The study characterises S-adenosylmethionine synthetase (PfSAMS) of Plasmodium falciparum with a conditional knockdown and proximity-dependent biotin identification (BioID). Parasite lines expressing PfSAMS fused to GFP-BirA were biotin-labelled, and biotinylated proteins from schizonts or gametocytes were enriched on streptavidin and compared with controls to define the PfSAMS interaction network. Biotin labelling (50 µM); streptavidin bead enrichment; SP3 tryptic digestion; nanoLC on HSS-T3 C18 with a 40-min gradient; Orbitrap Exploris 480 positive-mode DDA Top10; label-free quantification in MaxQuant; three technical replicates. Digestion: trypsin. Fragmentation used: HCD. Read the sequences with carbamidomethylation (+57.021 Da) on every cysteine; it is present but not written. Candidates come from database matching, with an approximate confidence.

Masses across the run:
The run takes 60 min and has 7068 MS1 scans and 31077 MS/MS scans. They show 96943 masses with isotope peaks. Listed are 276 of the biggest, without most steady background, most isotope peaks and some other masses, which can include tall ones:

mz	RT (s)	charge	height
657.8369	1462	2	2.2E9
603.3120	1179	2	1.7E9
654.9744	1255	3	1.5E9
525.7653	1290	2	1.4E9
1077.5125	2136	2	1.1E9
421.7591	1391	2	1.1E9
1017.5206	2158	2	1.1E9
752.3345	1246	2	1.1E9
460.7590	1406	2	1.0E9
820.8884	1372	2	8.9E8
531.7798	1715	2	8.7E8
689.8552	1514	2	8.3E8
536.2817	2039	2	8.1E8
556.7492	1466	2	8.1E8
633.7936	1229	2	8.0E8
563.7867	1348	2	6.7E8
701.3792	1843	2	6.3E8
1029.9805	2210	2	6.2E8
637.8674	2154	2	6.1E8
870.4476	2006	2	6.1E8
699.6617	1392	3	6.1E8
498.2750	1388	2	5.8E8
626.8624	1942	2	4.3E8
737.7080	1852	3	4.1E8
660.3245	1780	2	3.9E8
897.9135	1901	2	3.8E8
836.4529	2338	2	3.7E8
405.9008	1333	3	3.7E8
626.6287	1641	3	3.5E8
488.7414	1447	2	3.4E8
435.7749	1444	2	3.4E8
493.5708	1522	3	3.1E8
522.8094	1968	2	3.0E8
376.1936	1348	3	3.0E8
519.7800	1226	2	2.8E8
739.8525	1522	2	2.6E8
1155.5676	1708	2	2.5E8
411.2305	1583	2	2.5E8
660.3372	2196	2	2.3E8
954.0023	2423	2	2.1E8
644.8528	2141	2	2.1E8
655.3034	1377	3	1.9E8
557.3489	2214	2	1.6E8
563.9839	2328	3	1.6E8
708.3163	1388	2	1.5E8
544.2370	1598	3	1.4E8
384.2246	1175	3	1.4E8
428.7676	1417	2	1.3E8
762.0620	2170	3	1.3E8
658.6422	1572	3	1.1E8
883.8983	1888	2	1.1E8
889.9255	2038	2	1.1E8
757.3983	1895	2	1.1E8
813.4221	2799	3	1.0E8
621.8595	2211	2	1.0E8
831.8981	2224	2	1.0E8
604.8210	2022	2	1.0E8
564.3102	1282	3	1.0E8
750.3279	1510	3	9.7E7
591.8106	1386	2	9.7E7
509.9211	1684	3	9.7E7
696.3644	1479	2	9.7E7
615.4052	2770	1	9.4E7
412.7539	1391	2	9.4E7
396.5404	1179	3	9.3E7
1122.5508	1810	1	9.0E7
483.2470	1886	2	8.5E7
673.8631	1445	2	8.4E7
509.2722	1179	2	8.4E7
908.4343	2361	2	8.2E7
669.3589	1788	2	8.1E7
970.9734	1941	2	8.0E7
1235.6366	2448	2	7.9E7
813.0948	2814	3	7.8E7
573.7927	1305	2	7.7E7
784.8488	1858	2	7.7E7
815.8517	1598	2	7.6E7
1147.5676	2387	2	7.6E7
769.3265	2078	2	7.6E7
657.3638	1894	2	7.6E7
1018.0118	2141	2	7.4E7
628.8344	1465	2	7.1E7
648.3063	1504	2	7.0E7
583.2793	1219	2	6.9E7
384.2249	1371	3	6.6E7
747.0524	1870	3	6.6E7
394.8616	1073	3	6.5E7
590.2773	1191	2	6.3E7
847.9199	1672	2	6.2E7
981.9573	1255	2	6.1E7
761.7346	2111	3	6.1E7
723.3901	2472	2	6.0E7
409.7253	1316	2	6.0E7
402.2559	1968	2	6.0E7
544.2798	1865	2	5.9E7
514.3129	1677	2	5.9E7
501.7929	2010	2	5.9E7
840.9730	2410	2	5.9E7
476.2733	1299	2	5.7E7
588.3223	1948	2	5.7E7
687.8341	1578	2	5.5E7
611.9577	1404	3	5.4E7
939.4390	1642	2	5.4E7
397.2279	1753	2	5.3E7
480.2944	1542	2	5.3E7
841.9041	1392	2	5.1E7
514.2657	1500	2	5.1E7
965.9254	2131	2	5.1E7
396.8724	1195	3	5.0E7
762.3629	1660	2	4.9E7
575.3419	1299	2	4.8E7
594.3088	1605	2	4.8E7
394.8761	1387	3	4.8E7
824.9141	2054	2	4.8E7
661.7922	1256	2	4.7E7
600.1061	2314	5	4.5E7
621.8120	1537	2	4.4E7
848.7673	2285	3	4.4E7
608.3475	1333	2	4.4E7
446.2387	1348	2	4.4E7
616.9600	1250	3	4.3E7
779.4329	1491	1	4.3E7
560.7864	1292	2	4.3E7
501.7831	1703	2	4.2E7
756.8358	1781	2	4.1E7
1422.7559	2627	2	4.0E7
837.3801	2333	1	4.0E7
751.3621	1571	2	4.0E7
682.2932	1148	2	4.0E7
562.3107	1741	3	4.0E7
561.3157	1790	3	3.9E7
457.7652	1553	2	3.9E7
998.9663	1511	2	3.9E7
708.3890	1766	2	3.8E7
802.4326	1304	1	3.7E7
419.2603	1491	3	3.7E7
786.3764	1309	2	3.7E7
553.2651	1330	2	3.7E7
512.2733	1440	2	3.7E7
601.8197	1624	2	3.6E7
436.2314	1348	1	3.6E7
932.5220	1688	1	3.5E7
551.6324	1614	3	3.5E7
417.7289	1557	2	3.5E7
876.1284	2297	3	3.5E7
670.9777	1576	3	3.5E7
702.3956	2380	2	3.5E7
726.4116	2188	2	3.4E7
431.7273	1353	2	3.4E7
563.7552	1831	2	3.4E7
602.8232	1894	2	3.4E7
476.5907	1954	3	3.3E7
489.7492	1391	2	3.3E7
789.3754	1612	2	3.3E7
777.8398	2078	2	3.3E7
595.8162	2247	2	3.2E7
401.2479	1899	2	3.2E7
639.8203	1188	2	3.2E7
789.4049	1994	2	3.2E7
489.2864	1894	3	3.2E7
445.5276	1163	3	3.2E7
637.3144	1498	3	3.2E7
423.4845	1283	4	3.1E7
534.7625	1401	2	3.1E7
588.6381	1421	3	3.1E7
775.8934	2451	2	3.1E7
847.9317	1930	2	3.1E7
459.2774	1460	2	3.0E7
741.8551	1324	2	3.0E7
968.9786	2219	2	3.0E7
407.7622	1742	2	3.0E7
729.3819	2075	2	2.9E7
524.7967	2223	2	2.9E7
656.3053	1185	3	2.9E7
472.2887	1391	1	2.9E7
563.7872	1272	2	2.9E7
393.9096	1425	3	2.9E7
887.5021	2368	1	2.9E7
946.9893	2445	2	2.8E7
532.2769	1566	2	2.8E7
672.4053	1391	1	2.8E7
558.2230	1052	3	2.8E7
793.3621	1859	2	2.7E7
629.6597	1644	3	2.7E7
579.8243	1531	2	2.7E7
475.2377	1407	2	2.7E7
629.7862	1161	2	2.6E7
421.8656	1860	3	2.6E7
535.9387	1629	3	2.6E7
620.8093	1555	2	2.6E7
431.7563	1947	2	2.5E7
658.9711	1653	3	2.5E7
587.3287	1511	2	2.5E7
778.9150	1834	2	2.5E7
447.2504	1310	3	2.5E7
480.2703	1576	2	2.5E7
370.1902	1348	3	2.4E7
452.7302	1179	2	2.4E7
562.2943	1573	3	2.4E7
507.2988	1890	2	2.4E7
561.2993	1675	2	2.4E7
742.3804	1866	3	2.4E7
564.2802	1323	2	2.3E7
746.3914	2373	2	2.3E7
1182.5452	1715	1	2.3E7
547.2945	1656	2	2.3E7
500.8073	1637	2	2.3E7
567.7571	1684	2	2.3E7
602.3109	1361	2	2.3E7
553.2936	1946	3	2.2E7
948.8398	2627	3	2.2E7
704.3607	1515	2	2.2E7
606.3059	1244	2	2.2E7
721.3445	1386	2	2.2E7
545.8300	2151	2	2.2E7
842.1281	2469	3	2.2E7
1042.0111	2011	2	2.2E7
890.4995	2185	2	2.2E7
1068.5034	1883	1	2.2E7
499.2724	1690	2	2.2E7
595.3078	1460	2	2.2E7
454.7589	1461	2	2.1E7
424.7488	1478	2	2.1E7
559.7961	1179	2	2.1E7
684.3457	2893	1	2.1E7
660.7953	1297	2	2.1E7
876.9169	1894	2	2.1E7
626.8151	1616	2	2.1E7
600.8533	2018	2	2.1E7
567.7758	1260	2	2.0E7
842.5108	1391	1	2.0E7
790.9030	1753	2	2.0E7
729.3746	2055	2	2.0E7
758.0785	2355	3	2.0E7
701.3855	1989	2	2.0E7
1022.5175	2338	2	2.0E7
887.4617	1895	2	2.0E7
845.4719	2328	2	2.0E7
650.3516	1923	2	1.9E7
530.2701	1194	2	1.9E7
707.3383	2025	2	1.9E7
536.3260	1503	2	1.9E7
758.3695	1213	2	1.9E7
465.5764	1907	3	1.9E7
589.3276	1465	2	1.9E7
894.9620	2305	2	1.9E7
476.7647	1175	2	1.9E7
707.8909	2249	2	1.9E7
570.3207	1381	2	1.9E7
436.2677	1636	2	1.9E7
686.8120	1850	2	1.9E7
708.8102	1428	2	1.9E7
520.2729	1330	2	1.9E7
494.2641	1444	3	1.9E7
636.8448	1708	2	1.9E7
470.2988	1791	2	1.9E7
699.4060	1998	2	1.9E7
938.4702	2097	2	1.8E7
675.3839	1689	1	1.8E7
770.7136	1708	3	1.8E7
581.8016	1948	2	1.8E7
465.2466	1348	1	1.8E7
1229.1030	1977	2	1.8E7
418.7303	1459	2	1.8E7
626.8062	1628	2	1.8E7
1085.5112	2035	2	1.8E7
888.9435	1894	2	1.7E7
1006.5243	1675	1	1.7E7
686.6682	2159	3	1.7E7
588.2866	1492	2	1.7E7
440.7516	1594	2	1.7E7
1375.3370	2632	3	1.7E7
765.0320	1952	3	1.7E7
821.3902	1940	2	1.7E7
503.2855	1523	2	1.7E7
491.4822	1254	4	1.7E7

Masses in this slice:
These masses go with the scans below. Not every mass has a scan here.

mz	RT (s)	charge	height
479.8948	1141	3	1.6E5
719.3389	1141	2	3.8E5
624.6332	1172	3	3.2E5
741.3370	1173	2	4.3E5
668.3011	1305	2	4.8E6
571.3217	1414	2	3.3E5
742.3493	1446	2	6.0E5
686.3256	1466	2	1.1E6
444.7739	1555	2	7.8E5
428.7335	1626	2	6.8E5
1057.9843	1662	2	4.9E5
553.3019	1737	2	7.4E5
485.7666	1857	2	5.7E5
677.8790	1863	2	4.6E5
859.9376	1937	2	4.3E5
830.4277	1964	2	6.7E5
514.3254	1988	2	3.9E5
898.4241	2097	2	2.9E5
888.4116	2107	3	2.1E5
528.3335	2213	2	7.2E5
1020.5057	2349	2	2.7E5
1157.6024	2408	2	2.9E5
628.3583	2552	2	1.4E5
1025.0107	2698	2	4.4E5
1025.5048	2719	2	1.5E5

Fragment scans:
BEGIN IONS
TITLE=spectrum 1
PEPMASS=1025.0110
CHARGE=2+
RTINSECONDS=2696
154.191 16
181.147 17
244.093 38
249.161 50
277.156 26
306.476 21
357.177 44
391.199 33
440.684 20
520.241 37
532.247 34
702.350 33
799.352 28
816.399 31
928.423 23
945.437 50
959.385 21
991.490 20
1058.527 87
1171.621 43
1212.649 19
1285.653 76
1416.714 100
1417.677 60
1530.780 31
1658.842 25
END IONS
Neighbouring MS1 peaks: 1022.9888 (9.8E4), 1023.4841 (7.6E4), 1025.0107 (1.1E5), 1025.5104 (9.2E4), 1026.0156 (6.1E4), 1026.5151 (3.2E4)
What it could be: {"YINELMNLLENGLNNER": "secure"}
Interpreted peaks: [(244.093, "internal NE"), (249.161, "a2"), (277.156, "b2"), (357.177, "internal INE"), (391.199, "b3"), (520.241, "b4"), (532.247, "y4"), (702.350, "y6"), (816.399, "y7"), (928.423, "y8-NH3"), (945.437, "y8"), (991.490, "b8"), (1058.527, "y9"), (1171.621, "y10"), (1285.653, "y11"), (1416.714, "y12"), (1658.842, "y14")]

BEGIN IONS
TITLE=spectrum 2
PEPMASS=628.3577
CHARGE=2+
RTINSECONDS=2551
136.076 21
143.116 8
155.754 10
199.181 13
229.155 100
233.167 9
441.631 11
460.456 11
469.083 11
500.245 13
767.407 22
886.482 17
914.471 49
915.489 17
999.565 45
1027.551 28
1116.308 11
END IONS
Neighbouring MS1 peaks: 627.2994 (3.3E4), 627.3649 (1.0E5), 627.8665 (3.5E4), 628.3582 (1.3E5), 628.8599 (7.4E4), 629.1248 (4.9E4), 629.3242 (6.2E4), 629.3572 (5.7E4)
What it could be: {"LRDDGPLFIPL": "probable"}
Interpreted peaks: [(229.155, "y2"), (500.245, "b4"), (767.407, "b7"), (886.482, "a8"), (914.471, "b8"), (999.565, "a9"), (1027.551, "b9")]

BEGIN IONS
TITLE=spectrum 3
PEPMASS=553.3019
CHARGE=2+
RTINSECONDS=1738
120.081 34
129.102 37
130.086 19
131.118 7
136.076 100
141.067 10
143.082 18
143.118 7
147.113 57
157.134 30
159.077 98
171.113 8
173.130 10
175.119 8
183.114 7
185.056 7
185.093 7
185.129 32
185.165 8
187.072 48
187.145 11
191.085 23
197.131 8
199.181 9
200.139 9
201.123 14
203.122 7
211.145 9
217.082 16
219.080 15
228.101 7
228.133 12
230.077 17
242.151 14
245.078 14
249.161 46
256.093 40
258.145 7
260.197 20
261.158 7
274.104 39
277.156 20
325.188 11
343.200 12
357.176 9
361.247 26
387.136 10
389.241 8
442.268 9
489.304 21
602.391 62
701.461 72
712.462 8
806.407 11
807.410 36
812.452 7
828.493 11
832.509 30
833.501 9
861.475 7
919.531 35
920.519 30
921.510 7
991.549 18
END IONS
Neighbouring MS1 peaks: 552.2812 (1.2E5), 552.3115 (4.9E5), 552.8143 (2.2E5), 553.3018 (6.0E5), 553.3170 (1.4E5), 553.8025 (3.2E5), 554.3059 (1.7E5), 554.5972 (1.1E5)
What it could be: {"DASMVIQTLK": "secure"}
Interpreted peaks: [(129.102, "y1-H2O"), (130.086, "y1-NH3"), (147.113, "y1"), (159.077, "a2"), (187.072, "b2"), (191.085, "internal SM-CO"), (219.080, "internal SM"), (242.151, "internal IQ"), (256.093, "b3-H2O"), (260.197, "y2"), (274.104, "b3"), (325.188, "internal IQT-H2O"), (343.200, "internal IQT"), (361.247, "y3"), (387.136, "b4-H2O"), (442.268, "internal VIQT"), (489.304, "y4"), (602.391, "y5"), (701.461, "y6"), (832.509, "y7"), (919.531, "y8")]

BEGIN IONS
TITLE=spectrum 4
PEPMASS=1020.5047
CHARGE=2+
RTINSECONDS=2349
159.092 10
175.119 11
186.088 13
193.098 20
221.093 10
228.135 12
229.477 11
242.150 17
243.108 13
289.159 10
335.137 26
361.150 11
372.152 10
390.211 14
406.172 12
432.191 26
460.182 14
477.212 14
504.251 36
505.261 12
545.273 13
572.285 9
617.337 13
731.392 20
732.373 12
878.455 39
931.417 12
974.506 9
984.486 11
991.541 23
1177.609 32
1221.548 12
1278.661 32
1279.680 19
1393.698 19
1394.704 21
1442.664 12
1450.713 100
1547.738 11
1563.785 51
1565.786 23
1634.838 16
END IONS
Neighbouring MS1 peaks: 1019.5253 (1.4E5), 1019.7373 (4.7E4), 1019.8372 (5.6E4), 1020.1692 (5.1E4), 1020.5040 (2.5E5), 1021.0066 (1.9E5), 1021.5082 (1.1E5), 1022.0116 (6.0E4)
What it could be: {"GYNAALGDTWIFNINTNR": "secure"}
Interpreted peaks: [(159.092, "imm(W)"), (175.119, "y1"), (186.088, "internal NA"), (193.098, "a2"), (221.093, "b2"), (228.135, "internal NI"), (242.150, "internal ALG"), (289.159, "y2"), (335.137, "b3"), (390.211, "y3"), (406.172, "b4"), (460.182, "b5-NH3"), (477.212, "b5"), (504.251, "y4"), (572.285, "b6-H2O"), (617.337, "y5"), (731.392, "y6"), (878.455, "y7"), (974.506, "y8-NH3"), (991.541, "y8"), (1177.609, "y9"), (1278.661, "y10"), (1393.698, "y11"), (1394.704, "y11 iso1"), (1450.713, "y12"), (1563.785, "y13"), (1634.838, "y14")]

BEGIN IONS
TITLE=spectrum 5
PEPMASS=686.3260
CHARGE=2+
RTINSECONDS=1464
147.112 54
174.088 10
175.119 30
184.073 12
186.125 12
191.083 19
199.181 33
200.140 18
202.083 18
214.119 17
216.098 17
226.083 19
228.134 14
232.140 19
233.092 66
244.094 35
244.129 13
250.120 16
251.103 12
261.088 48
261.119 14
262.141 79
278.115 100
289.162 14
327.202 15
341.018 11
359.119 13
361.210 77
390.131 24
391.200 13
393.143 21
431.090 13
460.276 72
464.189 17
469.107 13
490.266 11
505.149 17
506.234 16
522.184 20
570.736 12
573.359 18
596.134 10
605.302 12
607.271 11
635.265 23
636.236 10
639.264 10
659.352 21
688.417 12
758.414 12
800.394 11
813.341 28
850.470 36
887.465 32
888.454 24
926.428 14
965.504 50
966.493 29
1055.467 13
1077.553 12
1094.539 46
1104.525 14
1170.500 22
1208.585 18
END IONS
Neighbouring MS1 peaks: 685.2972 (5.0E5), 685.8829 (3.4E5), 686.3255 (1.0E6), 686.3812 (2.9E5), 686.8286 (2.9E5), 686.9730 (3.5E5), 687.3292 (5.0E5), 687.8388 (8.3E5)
What it could be: {"YNEDYNIVVDK": "secure"}
Interpreted peaks: [(147.112, "y1"), (200.140, "internal NI-CO"), (216.098, "internal NE-CO"), (226.083, "internal NE-H2O"), (228.134, "internal NI"), (244.094, "internal NE"), (244.129, "y2-H2O"), (250.120, "a2"), (261.088, "b2-NH3"), (262.141, "y2"), (278.115, "b2"), (327.202, "internal NIV"), (359.119, "internal NED"), (361.210, "y3"), (390.131, "b3-NH3"), (391.200, "internal YNI"), (393.143, "internal DYN"), (460.276, "y4"), (490.266, "internal YNIV"), (522.184, "b4"), (573.359, "y5"), (850.470, "y7"), (965.504, "y8"), (1094.539, "y9"), (1208.585, "y10")]

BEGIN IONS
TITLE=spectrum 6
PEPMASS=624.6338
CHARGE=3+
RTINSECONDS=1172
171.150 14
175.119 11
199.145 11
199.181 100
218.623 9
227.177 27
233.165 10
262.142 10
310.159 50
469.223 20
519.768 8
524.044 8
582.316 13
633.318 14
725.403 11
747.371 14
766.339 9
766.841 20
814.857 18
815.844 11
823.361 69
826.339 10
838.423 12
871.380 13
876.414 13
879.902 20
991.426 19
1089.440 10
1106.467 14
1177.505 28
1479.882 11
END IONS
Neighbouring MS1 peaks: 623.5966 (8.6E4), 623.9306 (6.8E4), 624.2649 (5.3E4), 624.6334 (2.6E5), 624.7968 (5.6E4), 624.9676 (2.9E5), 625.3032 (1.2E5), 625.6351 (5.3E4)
What it could be: {"IINK(+226.08)ADDENNEKDK": "probable"}
Interpreted peaks: [(199.181, "a2"), (227.177, "b2"), (262.142, "y2"), (469.223, "internal NK(+226.08)"), (633.318, "y5"), (747.371, "y6"), (766.339, "y11^2"), (814.857, "y12-NH3^2"), (823.361, "y12^2"), (871.380, "y13-NH3^2"), (876.414, "y7"), (879.902, "y13^2"), (991.426, "y8"), (1089.440, "y9-NH3"), (1106.467, "y9"), (1177.505, "y10")]

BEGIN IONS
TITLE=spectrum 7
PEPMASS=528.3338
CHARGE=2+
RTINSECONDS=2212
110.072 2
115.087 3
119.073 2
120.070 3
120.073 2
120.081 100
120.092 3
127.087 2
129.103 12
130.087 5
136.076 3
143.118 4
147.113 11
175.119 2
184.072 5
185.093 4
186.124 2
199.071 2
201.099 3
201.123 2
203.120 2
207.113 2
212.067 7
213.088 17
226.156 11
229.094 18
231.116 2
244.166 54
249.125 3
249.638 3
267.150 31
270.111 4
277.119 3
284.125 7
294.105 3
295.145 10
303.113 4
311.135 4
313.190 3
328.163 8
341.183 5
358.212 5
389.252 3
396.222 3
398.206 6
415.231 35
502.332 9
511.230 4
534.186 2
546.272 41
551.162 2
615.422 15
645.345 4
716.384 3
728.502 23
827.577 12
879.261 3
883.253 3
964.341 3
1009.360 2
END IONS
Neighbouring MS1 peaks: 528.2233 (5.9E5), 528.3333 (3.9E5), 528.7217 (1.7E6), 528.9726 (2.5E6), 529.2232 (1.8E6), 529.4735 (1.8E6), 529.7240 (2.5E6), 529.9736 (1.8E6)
What it could be: {"NNVLLLLTR": "secure"}
Interpreted peaks: [(175.119, "y1"), (201.099, "a2"), (212.067, "b2-NH3"), (229.094, "b2"), (311.135, "b3-NH3"), (328.163, "b3"), (389.252, "y3"), (502.332, "y4"), (615.422, "y5"), (728.502, "y6"), (827.577, "y7")]

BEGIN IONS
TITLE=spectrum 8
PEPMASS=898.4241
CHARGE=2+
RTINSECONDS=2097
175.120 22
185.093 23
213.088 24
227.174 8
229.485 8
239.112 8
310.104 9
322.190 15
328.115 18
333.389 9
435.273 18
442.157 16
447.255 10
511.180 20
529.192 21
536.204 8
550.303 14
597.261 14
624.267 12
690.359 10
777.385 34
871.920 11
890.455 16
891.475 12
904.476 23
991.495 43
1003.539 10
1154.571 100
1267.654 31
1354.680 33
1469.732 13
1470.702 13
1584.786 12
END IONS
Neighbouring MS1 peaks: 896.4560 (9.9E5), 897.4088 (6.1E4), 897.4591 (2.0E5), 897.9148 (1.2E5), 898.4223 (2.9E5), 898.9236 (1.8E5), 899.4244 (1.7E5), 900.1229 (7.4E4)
What it could be: {"DPDNSIYSK(+226.08)DIFR": "probable"}
Interpreted peaks: [(175.120, "y1"), (185.093, "a2"), (213.088, "b2"), (310.104, "b3-H2O"), (322.190, "y2"), (328.115, "b3"), (435.273, "y3"), (442.157, "b4"), (511.180, "b5-H2O"), (529.192, "b5"), (550.303, "y4"), (624.267, "b6-H2O"), (904.476, "y5"), (991.495, "y6"), (1154.571, "y7"), (1267.654, "y8"), (1354.680, "y9")]

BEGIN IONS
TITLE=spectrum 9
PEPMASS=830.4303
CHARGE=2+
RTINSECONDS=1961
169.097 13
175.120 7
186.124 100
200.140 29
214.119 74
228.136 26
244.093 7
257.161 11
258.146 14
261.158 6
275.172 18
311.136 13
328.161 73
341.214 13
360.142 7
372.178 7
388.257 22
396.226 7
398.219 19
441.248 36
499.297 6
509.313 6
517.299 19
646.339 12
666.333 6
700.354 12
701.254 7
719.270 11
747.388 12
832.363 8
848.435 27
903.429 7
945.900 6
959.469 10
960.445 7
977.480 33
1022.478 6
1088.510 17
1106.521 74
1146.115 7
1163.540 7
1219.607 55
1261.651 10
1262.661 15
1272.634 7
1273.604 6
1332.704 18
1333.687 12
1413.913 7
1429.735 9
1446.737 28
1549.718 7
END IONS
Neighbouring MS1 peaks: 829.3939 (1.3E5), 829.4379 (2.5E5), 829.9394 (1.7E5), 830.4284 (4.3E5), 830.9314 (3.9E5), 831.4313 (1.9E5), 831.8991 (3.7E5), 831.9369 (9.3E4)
What it could be: {"NVNLLEETTEEIQK": "secure"}
Interpreted peaks: [(186.124, "a2"), (200.140, "internal NL-CO"), (214.119, "b2"), (228.136, "internal NL"), (257.161, "y2-H2O"), (258.146, "y2-NH3"), (275.172, "y2"), (311.136, "b3-NH3"), (328.161, "b3"), (360.142, "internal EET"), (372.178, "internal LEE"), (388.257, "y3"), (441.248, "b4"), (517.299, "y4"), (646.339, "y5"), (747.388, "y6"), (848.435, "y7"), (959.469, "y8-H2O"), (960.445, "y8-NH3"), (977.480, "y8"), (1088.510, "y9-H2O"), (1106.521, "y9"), (1219.607, "y10"), (1332.704, "y11"), (1446.737, "y12")]

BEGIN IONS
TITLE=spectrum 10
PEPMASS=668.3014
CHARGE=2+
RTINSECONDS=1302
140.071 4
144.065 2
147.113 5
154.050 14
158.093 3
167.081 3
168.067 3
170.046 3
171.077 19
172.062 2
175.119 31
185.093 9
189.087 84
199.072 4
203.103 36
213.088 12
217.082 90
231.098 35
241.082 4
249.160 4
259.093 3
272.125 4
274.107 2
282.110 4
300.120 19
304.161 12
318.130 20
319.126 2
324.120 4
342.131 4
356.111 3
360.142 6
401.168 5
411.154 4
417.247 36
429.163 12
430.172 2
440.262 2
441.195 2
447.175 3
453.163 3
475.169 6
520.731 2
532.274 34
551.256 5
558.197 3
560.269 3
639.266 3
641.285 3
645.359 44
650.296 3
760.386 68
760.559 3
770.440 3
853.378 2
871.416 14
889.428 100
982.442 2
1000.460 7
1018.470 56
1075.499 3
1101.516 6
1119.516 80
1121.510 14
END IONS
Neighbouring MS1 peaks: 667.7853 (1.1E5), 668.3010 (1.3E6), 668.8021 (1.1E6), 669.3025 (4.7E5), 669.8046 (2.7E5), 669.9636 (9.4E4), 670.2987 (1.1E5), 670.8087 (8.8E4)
What it could be: {"SETEEDLDLER": "secure"}
Interpreted peaks: [(158.093, "y1-NH3"), (175.119, "y1"), (189.087, "a2"), (199.072, "b2-H2O"), (203.103, "internal ET-CO"), (213.088, "internal ET-H2O"), (217.082, "b2"), (231.098, "internal ET"), (241.082, "internal EE-H2O"), (259.093, "internal EE"), (300.120, "b3-H2O"), (304.161, "y2"), (318.130, "b3"), (342.131, "internal ETE-H2O"), (360.142, "internal ETE"), (417.247, "y3"), (429.163, "b4-H2O"), (447.175, "b4"), (475.169, "internal TEED"), (532.274, "y4"), (551.256, "y9-H2O^2"), (560.269, "y9^2"), (645.359, "y5"), (760.386, "y6"), (871.416, "y7-H2O"), (889.428, "y7"), (1000.460, "y8-H2O"), (1018.470, "y8"), (1101.516, "y9-H2O"), (1119.516, "y9")]

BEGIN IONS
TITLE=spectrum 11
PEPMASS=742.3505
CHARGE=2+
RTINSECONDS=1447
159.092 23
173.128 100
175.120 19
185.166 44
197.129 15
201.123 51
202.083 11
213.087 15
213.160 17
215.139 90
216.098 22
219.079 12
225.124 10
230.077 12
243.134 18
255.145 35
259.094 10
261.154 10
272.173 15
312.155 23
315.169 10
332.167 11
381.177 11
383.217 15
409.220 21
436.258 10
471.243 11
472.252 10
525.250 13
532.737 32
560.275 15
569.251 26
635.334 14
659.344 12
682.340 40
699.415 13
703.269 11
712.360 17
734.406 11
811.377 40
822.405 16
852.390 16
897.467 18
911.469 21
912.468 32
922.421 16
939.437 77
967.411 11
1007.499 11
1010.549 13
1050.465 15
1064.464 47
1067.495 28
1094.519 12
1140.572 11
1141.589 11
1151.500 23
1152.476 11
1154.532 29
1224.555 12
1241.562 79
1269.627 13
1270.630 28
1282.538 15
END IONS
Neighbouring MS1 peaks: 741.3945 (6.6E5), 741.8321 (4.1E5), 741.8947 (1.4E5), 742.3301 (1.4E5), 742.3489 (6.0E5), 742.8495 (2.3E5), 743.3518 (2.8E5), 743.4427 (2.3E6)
What it could be: {"EISSQQELCSFR": "secure"}
Interpreted peaks: [(175.120, "y1"), (215.139, "a2"), (225.124, "b2-H2O"), (243.134, "b2"), (312.155, "b3-H2O"), (409.220, "y3"), (525.250, "y8-H2O^2"), (569.251, "y4"), (682.340, "y5"), (811.377, "y6"), (939.437, "y7"), (1050.465, "y8-NH3"), (1067.495, "y8"), (1154.532, "y9"), (1241.562, "y10")]
Likely also present: SIMSPDFNNDTNK (2+, m/z 741.83): b2 201.123, y2 261.154, b3 332.167, y7 852.390, y8 967.411, y9 1064.464, y10 1151.500, y11 1282.538

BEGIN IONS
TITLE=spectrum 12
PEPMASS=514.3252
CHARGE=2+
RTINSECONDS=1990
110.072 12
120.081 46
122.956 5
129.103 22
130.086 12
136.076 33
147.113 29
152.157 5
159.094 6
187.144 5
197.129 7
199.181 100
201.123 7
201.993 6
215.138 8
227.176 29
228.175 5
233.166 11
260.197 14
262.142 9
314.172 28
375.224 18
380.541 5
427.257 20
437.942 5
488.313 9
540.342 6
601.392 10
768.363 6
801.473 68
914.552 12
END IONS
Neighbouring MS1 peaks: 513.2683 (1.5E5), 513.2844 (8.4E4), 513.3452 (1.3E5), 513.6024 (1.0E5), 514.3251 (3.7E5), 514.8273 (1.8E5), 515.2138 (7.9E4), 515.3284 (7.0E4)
What it could be: {"IIAEIILDK": "secure"}
Interpreted peaks: [(129.103, "y1-H2O"), (130.086, "y1-NH3"), (147.113, "y1"), (199.181, "a2"), (227.176, "b2"), (262.142, "y2"), (314.172, "internal IAE"), (375.224, "y3"), (427.257, "b4"), (488.313, "y4"), (540.342, "b5"), (601.392, "y5"), (801.473, "y7"), (914.552, "y8")]

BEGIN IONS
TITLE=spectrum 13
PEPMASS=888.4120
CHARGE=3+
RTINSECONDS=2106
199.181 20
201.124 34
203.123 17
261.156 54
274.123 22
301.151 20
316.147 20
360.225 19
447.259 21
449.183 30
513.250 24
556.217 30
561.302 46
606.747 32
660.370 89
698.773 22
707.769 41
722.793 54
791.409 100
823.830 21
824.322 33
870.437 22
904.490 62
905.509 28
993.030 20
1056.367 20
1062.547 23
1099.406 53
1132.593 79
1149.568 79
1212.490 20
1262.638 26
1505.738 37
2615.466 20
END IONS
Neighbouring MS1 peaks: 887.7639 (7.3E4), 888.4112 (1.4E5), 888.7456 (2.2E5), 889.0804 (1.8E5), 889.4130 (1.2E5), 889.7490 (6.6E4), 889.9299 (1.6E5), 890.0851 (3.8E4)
What it could be: {"SDPSSNHMNEMTTVDLIMVNSVNK": "probable"}
Interpreted peaks: [(201.124, "internal TV"), (261.156, "y2"), (301.151, "internal VNS"), (360.225, "y3"), (447.259, "y4"), (561.302, "y5"), (660.370, "y6"), (707.769, "b13-H2O^2"), (791.409, "y7"), (823.830, "b15^2"), (904.490, "y8"), (1099.406, "b10"), (1132.593, "y10")]

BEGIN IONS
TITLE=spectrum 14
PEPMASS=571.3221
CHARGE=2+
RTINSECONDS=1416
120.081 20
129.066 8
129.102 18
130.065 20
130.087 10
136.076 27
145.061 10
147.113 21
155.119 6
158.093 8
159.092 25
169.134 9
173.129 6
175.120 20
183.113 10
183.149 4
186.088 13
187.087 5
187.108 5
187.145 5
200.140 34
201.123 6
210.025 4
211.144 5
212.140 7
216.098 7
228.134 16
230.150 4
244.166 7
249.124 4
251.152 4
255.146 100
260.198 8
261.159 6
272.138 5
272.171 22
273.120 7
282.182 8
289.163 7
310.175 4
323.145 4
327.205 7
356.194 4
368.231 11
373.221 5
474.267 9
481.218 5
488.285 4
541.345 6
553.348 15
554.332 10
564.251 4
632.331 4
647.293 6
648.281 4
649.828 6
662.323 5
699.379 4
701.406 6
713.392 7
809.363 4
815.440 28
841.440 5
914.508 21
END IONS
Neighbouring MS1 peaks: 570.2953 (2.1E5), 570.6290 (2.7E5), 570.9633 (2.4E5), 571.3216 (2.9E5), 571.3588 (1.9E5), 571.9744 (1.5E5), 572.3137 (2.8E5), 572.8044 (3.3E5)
What it could be: {"NLVNNITPTR": "secure"}
Interpreted peaks: [(158.093, "y1-NH3"), (175.120, "y1"), (200.140, "a2"), (228.134, "b2"), (310.175, "b3-NH3"), (327.205, "b3"), (356.194, "y3-NH3"), (373.221, "y3"), (474.267, "y4"), (815.440, "y7"), (914.508, "y8")]

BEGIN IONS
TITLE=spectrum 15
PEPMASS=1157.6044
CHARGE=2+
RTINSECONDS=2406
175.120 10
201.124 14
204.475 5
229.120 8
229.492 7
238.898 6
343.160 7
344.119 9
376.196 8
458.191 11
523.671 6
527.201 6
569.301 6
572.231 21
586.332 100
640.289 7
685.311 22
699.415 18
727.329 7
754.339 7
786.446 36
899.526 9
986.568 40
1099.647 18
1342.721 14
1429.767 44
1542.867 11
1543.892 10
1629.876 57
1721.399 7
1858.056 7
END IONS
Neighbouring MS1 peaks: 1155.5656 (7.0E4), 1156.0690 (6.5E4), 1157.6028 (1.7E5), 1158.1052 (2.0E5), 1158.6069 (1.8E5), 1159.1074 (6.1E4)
What it could be: {"DINDNISLSNEISLSLPINSR": "secure"}
Interpreted peaks: [(175.120, "y1"), (201.124, "a2"), (229.120, "b2"), (343.160, "b3"), (344.119, "internal NDN"), (376.196, "y3"), (458.191, "b4"), (569.301, "y5-NH3"), (572.231, "b5"), (586.332, "y5"), (685.311, "b6"), (699.415, "y6"), (754.339, "b7-H2O"), (786.446, "y7"), (899.526, "y8"), (986.568, "y9"), (1099.647, "y10"), (1342.721, "y12"), (1429.767, "y13"), (1542.867, "y14"), (1629.876, "y15")]

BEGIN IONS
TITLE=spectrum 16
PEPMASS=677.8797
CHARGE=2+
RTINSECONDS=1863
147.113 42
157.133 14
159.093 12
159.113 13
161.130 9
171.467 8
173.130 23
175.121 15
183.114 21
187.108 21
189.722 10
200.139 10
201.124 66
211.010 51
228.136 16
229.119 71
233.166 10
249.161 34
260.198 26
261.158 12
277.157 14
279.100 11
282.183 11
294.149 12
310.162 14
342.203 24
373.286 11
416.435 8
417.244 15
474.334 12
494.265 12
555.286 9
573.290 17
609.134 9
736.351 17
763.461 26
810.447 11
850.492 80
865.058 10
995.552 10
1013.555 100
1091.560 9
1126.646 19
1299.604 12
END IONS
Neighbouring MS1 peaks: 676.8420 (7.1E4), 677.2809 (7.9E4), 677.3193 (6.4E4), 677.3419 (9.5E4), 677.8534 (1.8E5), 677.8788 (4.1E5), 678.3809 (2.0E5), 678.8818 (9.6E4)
What it could be: {"LDIYSTSTTIIK": "secure"}
Interpreted peaks: [(147.113, "y1"), (201.124, "a2"), (229.119, "b2"), (249.161, "internal IY-CO"), (260.198, "y2"), (277.157, "internal IY"), (342.203, "b3"), (373.286, "y3"), (474.334, "y4"), (763.461, "y7"), (850.492, "y8"), (995.552, "y9-H2O"), (1013.555, "y9"), (1126.646, "y10")]

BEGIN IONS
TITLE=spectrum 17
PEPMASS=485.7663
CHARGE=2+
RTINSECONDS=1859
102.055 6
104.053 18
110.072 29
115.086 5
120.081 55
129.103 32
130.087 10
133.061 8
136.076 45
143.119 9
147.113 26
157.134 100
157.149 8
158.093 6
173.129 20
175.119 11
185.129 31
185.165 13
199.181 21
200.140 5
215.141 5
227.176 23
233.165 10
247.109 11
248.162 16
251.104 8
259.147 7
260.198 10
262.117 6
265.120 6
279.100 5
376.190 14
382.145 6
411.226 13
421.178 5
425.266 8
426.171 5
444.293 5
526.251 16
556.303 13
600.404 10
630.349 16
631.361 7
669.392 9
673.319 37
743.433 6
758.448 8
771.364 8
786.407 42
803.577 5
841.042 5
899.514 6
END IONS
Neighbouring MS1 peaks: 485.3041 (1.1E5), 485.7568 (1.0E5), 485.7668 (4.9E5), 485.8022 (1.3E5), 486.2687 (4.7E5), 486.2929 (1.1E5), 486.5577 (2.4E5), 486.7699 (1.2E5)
What it could be: {"ALLFDYTK": "secure"}
Interpreted peaks: [(120.081, "imm(F)"), (129.103, "y1-H2O"), (130.087, "y1-NH3"), (136.076, "imm(Y)"), (147.113, "y1"), (157.134, "a2"), (185.129, "b2"), (199.181, "internal LL-CO"), (227.176, "internal LL"), (247.109, "internal YT-H2O"), (248.162, "y2"), (251.104, "internal DY-CO"), (265.120, "internal YT"), (279.100, "internal DY"), (376.190, "internal LFD"), (411.226, "y3"), (426.171, "internal FDY"), (526.251, "y4"), (673.319, "y5"), (786.407, "y6")]

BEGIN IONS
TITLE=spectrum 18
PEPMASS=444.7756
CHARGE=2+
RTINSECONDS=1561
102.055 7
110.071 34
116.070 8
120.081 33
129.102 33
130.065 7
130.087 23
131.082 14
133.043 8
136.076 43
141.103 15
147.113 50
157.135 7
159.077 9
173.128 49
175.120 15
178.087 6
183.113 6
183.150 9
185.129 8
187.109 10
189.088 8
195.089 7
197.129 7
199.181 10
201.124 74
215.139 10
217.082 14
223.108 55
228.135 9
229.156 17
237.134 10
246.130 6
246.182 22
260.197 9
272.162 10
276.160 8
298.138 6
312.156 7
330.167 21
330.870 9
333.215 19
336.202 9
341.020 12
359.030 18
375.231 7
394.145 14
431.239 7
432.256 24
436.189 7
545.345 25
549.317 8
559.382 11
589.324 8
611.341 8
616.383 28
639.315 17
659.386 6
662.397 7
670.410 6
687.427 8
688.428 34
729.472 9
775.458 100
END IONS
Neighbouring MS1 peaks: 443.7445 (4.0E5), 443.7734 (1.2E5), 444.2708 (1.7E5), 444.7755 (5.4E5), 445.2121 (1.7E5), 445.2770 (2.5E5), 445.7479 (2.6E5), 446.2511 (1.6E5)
What it could be: {"ISEILSVK": "secure"}
Interpreted peaks: [(102.055, "imm(E)"), (129.102, "y1-H2O"), (130.087, "y1-NH3"), (147.113, "y1"), (173.128, "a2"), (183.113, "b2-H2O"), (187.109, "internal SV"), (189.088, "internal SE-CO"), (201.124, "b2"), (215.139, "y4-NH3^2"), (217.082, "internal SE"), (229.156, "y2-NH3"), (246.182, "y2"), (312.156, "b3-H2O"), (330.167, "b3"), (333.215, "y3"), (336.202, "y6-NH3^2"), (559.382, "y5"), (670.410, "y6-H2O"), (688.428, "y6"), (775.458, "y7")]

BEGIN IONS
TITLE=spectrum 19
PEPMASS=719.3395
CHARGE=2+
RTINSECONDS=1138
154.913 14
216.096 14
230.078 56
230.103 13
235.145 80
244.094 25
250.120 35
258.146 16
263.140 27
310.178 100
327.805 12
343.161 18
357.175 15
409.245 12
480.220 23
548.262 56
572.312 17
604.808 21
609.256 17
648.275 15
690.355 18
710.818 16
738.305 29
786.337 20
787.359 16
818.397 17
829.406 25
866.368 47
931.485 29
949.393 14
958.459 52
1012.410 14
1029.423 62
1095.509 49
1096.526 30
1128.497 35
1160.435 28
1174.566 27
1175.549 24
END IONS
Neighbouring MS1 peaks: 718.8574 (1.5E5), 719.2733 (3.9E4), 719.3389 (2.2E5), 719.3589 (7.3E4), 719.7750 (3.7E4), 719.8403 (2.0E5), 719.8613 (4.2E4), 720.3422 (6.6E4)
What it could be: {"NDLHEEQYVYK": "secure"}
Interpreted peaks: [(230.078, "b2"), (235.145, "internal YV-CO"), (263.140, "internal YV"), (310.178, "y2"), (343.161, "b3"), (409.245, "y3"), (480.220, "b4"), (548.262, "y8^2"), (572.312, "y4"), (604.808, "y9^2"), (609.256, "b5"), (710.818, "precursor-NH3^2"), (738.305, "b6"), (829.406, "y6"), (866.368, "b7"), (958.459, "y7"), (1012.410, "b8-NH3"), (1029.423, "b8"), (1095.509, "y8"), (1128.497, "b9")]

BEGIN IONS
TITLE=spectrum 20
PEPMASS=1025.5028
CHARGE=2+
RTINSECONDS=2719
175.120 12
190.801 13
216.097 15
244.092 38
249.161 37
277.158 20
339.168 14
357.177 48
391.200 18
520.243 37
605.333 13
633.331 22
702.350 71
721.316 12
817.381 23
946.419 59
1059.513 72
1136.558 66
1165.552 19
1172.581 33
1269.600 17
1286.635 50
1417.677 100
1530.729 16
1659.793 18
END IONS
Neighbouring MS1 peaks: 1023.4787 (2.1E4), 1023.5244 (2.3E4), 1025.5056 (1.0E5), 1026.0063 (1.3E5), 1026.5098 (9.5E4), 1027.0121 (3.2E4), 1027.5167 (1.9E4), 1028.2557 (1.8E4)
Compared with scan 1, this peptide measures about 0.98 Da heavier. Shared peaks include that scan's b2, b3, b4 and y6. Moved by the same mass: that scan's y7 to 817.381, y8 to 946.419, y9 to 1059.513, y10 to 1172.581, y11 to 1286.635.
What it could be: {"YINELMNLLEN(+0.98)GLNNER": "secure"}
Interpreted peaks: [(175.120, "y1"), (216.097, "internal NE-CO"), (244.092, "internal NE"), (249.161, "a2"), (277.158, "b2"), (339.168, "internal INE-H2O"), (357.177, "internal INE"), (391.200, "b3"), (520.243, "b4"), (605.333, "a5"), (633.331, "b5"), (702.350, "y6"), (817.381, "y7"), (946.419, "y8"), (1059.513, "y9"), (1172.581, "y10"), (1269.600, "y11-NH3"), (1286.635, "y11"), (1417.677, "y12"), (1530.729, "y13"), (1659.793, "y14")]

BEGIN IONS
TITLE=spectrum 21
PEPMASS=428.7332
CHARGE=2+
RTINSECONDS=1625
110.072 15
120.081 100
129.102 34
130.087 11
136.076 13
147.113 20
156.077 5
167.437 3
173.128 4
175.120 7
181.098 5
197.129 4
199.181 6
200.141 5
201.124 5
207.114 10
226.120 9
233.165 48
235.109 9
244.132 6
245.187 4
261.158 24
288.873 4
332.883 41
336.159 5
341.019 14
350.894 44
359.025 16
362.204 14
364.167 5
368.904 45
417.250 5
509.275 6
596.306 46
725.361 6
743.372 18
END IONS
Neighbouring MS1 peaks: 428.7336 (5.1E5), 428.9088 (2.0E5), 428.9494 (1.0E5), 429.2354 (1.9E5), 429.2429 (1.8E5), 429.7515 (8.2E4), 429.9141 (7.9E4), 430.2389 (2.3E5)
What it could be: {"LFSFTNK": "secure"}
Interpreted peaks: [(120.081, "imm(F)"), (129.102, "y1-H2O"), (130.087, "y1-NH3"), (147.113, "y1"), (207.114, "internal FS-CO"), (233.165, "a2"), (235.109, "internal FS"), (244.132, "y2-NH3"), (261.158, "b2"), (336.159, "internal SFT"), (362.204, "y3"), (509.275, "y4"), (596.306, "b5"), (725.361, "y6-H2O"), (743.372, "y6")]

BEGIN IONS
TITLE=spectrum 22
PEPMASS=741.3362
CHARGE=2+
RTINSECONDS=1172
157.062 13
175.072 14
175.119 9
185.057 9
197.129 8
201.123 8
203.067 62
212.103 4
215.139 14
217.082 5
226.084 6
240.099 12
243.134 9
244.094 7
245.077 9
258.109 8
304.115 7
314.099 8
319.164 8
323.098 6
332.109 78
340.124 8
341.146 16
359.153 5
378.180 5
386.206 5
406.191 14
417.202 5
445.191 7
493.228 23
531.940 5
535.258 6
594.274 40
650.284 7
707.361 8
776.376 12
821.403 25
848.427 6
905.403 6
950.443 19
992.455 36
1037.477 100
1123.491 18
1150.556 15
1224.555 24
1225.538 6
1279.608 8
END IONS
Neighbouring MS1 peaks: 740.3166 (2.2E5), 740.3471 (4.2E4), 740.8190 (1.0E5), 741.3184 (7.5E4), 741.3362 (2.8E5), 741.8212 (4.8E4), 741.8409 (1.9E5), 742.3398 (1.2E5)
What it could be: {"SDEISENITSSGDK": "secure"}
Interpreted peaks: [(175.072, "a2"), (185.057, "b2-H2O"), (197.129, "internal IT-H2O"), (201.123, "internal IS"), (203.067, "b2"), (215.139, "internal IT"), (217.082, "internal SE"), (226.084, "internal EN-H2O"), (243.134, "internal EI"), (244.094, "internal EN"), (245.077, "internal DE"), (304.115, "a3"), (314.099, "b3-H2O"), (319.164, "y3"), (332.109, "b3"), (406.191, "y4"), (417.202, "a4"), (445.191, "b4"), (493.228, "y5"), (594.274, "y6"), (707.361, "y7"), (821.403, "y8"), (950.443, "y9"), (1037.477, "y10"), (1150.556, "y11"), (1279.608, "y12")]

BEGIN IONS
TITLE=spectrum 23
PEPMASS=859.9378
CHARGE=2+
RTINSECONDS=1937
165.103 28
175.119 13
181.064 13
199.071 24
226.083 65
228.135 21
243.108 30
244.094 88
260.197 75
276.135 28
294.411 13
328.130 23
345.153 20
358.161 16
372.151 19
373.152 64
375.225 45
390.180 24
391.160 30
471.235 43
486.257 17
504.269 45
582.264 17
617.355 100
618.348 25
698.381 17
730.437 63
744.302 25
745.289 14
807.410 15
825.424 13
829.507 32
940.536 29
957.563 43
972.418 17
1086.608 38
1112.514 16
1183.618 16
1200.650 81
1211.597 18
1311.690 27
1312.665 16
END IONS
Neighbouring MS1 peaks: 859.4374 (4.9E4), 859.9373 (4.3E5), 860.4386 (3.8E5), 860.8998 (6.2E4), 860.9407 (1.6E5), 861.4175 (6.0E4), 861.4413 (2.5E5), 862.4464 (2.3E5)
What it could be: {"ENFQNEQVILEDIK": "secure"}
Interpreted peaks: [(226.083, "b2-H2O"), (228.135, "internal QV"), (243.108, "internal QN"), (244.094, "b2"), (260.197, "y2"), (276.135, "internal FQ"), (358.161, "internal LED"), (372.151, "internal QNE"), (373.152, "b3-H2O"), (375.225, "y3"), (390.180, "internal NFQ"), (391.160, "b3"), (486.257, "y4-H2O"), (504.269, "y4"), (617.355, "y5"), (730.437, "y6"), (744.302, "b6-H2O"), (829.507, "y7"), (940.536, "y8-NH3"), (957.563, "y8"), (972.418, "b8-NH3"), (1086.608, "y9"), (1183.618, "y10-NH3"), (1200.650, "y10"), (1311.690, "y11-NH3")]

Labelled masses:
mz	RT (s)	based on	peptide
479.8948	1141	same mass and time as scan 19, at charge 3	NDLHEEQYVYK
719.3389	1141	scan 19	NDLHEEQYVYK
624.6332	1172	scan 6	IINK(+226.08)ADDENNEKDK
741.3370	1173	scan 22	SDEISENITSSGDK
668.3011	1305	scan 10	SETEEDLDLER
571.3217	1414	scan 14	NLVNNITPTR
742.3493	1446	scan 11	EISSQQELCSFR
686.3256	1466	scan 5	YNEDYNIVVDK
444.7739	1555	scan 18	ISEILSVK
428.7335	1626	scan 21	LFSFTNK
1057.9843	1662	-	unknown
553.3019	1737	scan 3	DASMVIQTLK
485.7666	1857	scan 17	ALLFDYTK
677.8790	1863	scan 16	LDIYSTSTTIIK
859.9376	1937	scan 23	ENFQNEQVILEDIK
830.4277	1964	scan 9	NVNLLEETTEEIQK
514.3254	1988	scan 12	IIAEIILDK
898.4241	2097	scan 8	DPDNSIYSK(+226.08)DIFR
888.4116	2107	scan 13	SDPSSNHMNEMTTVDLIMVNSVNK
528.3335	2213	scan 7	NNVLLLLTR
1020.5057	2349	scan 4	GYNAALGDTWIFNINTNR
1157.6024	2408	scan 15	DINDNISLSNEISLSLPINSR
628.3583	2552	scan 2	LRDDGPLFIPL
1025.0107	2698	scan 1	YINELMNLLENGLNNER
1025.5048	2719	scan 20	YINELMNLLEN(+0.98)GLNNER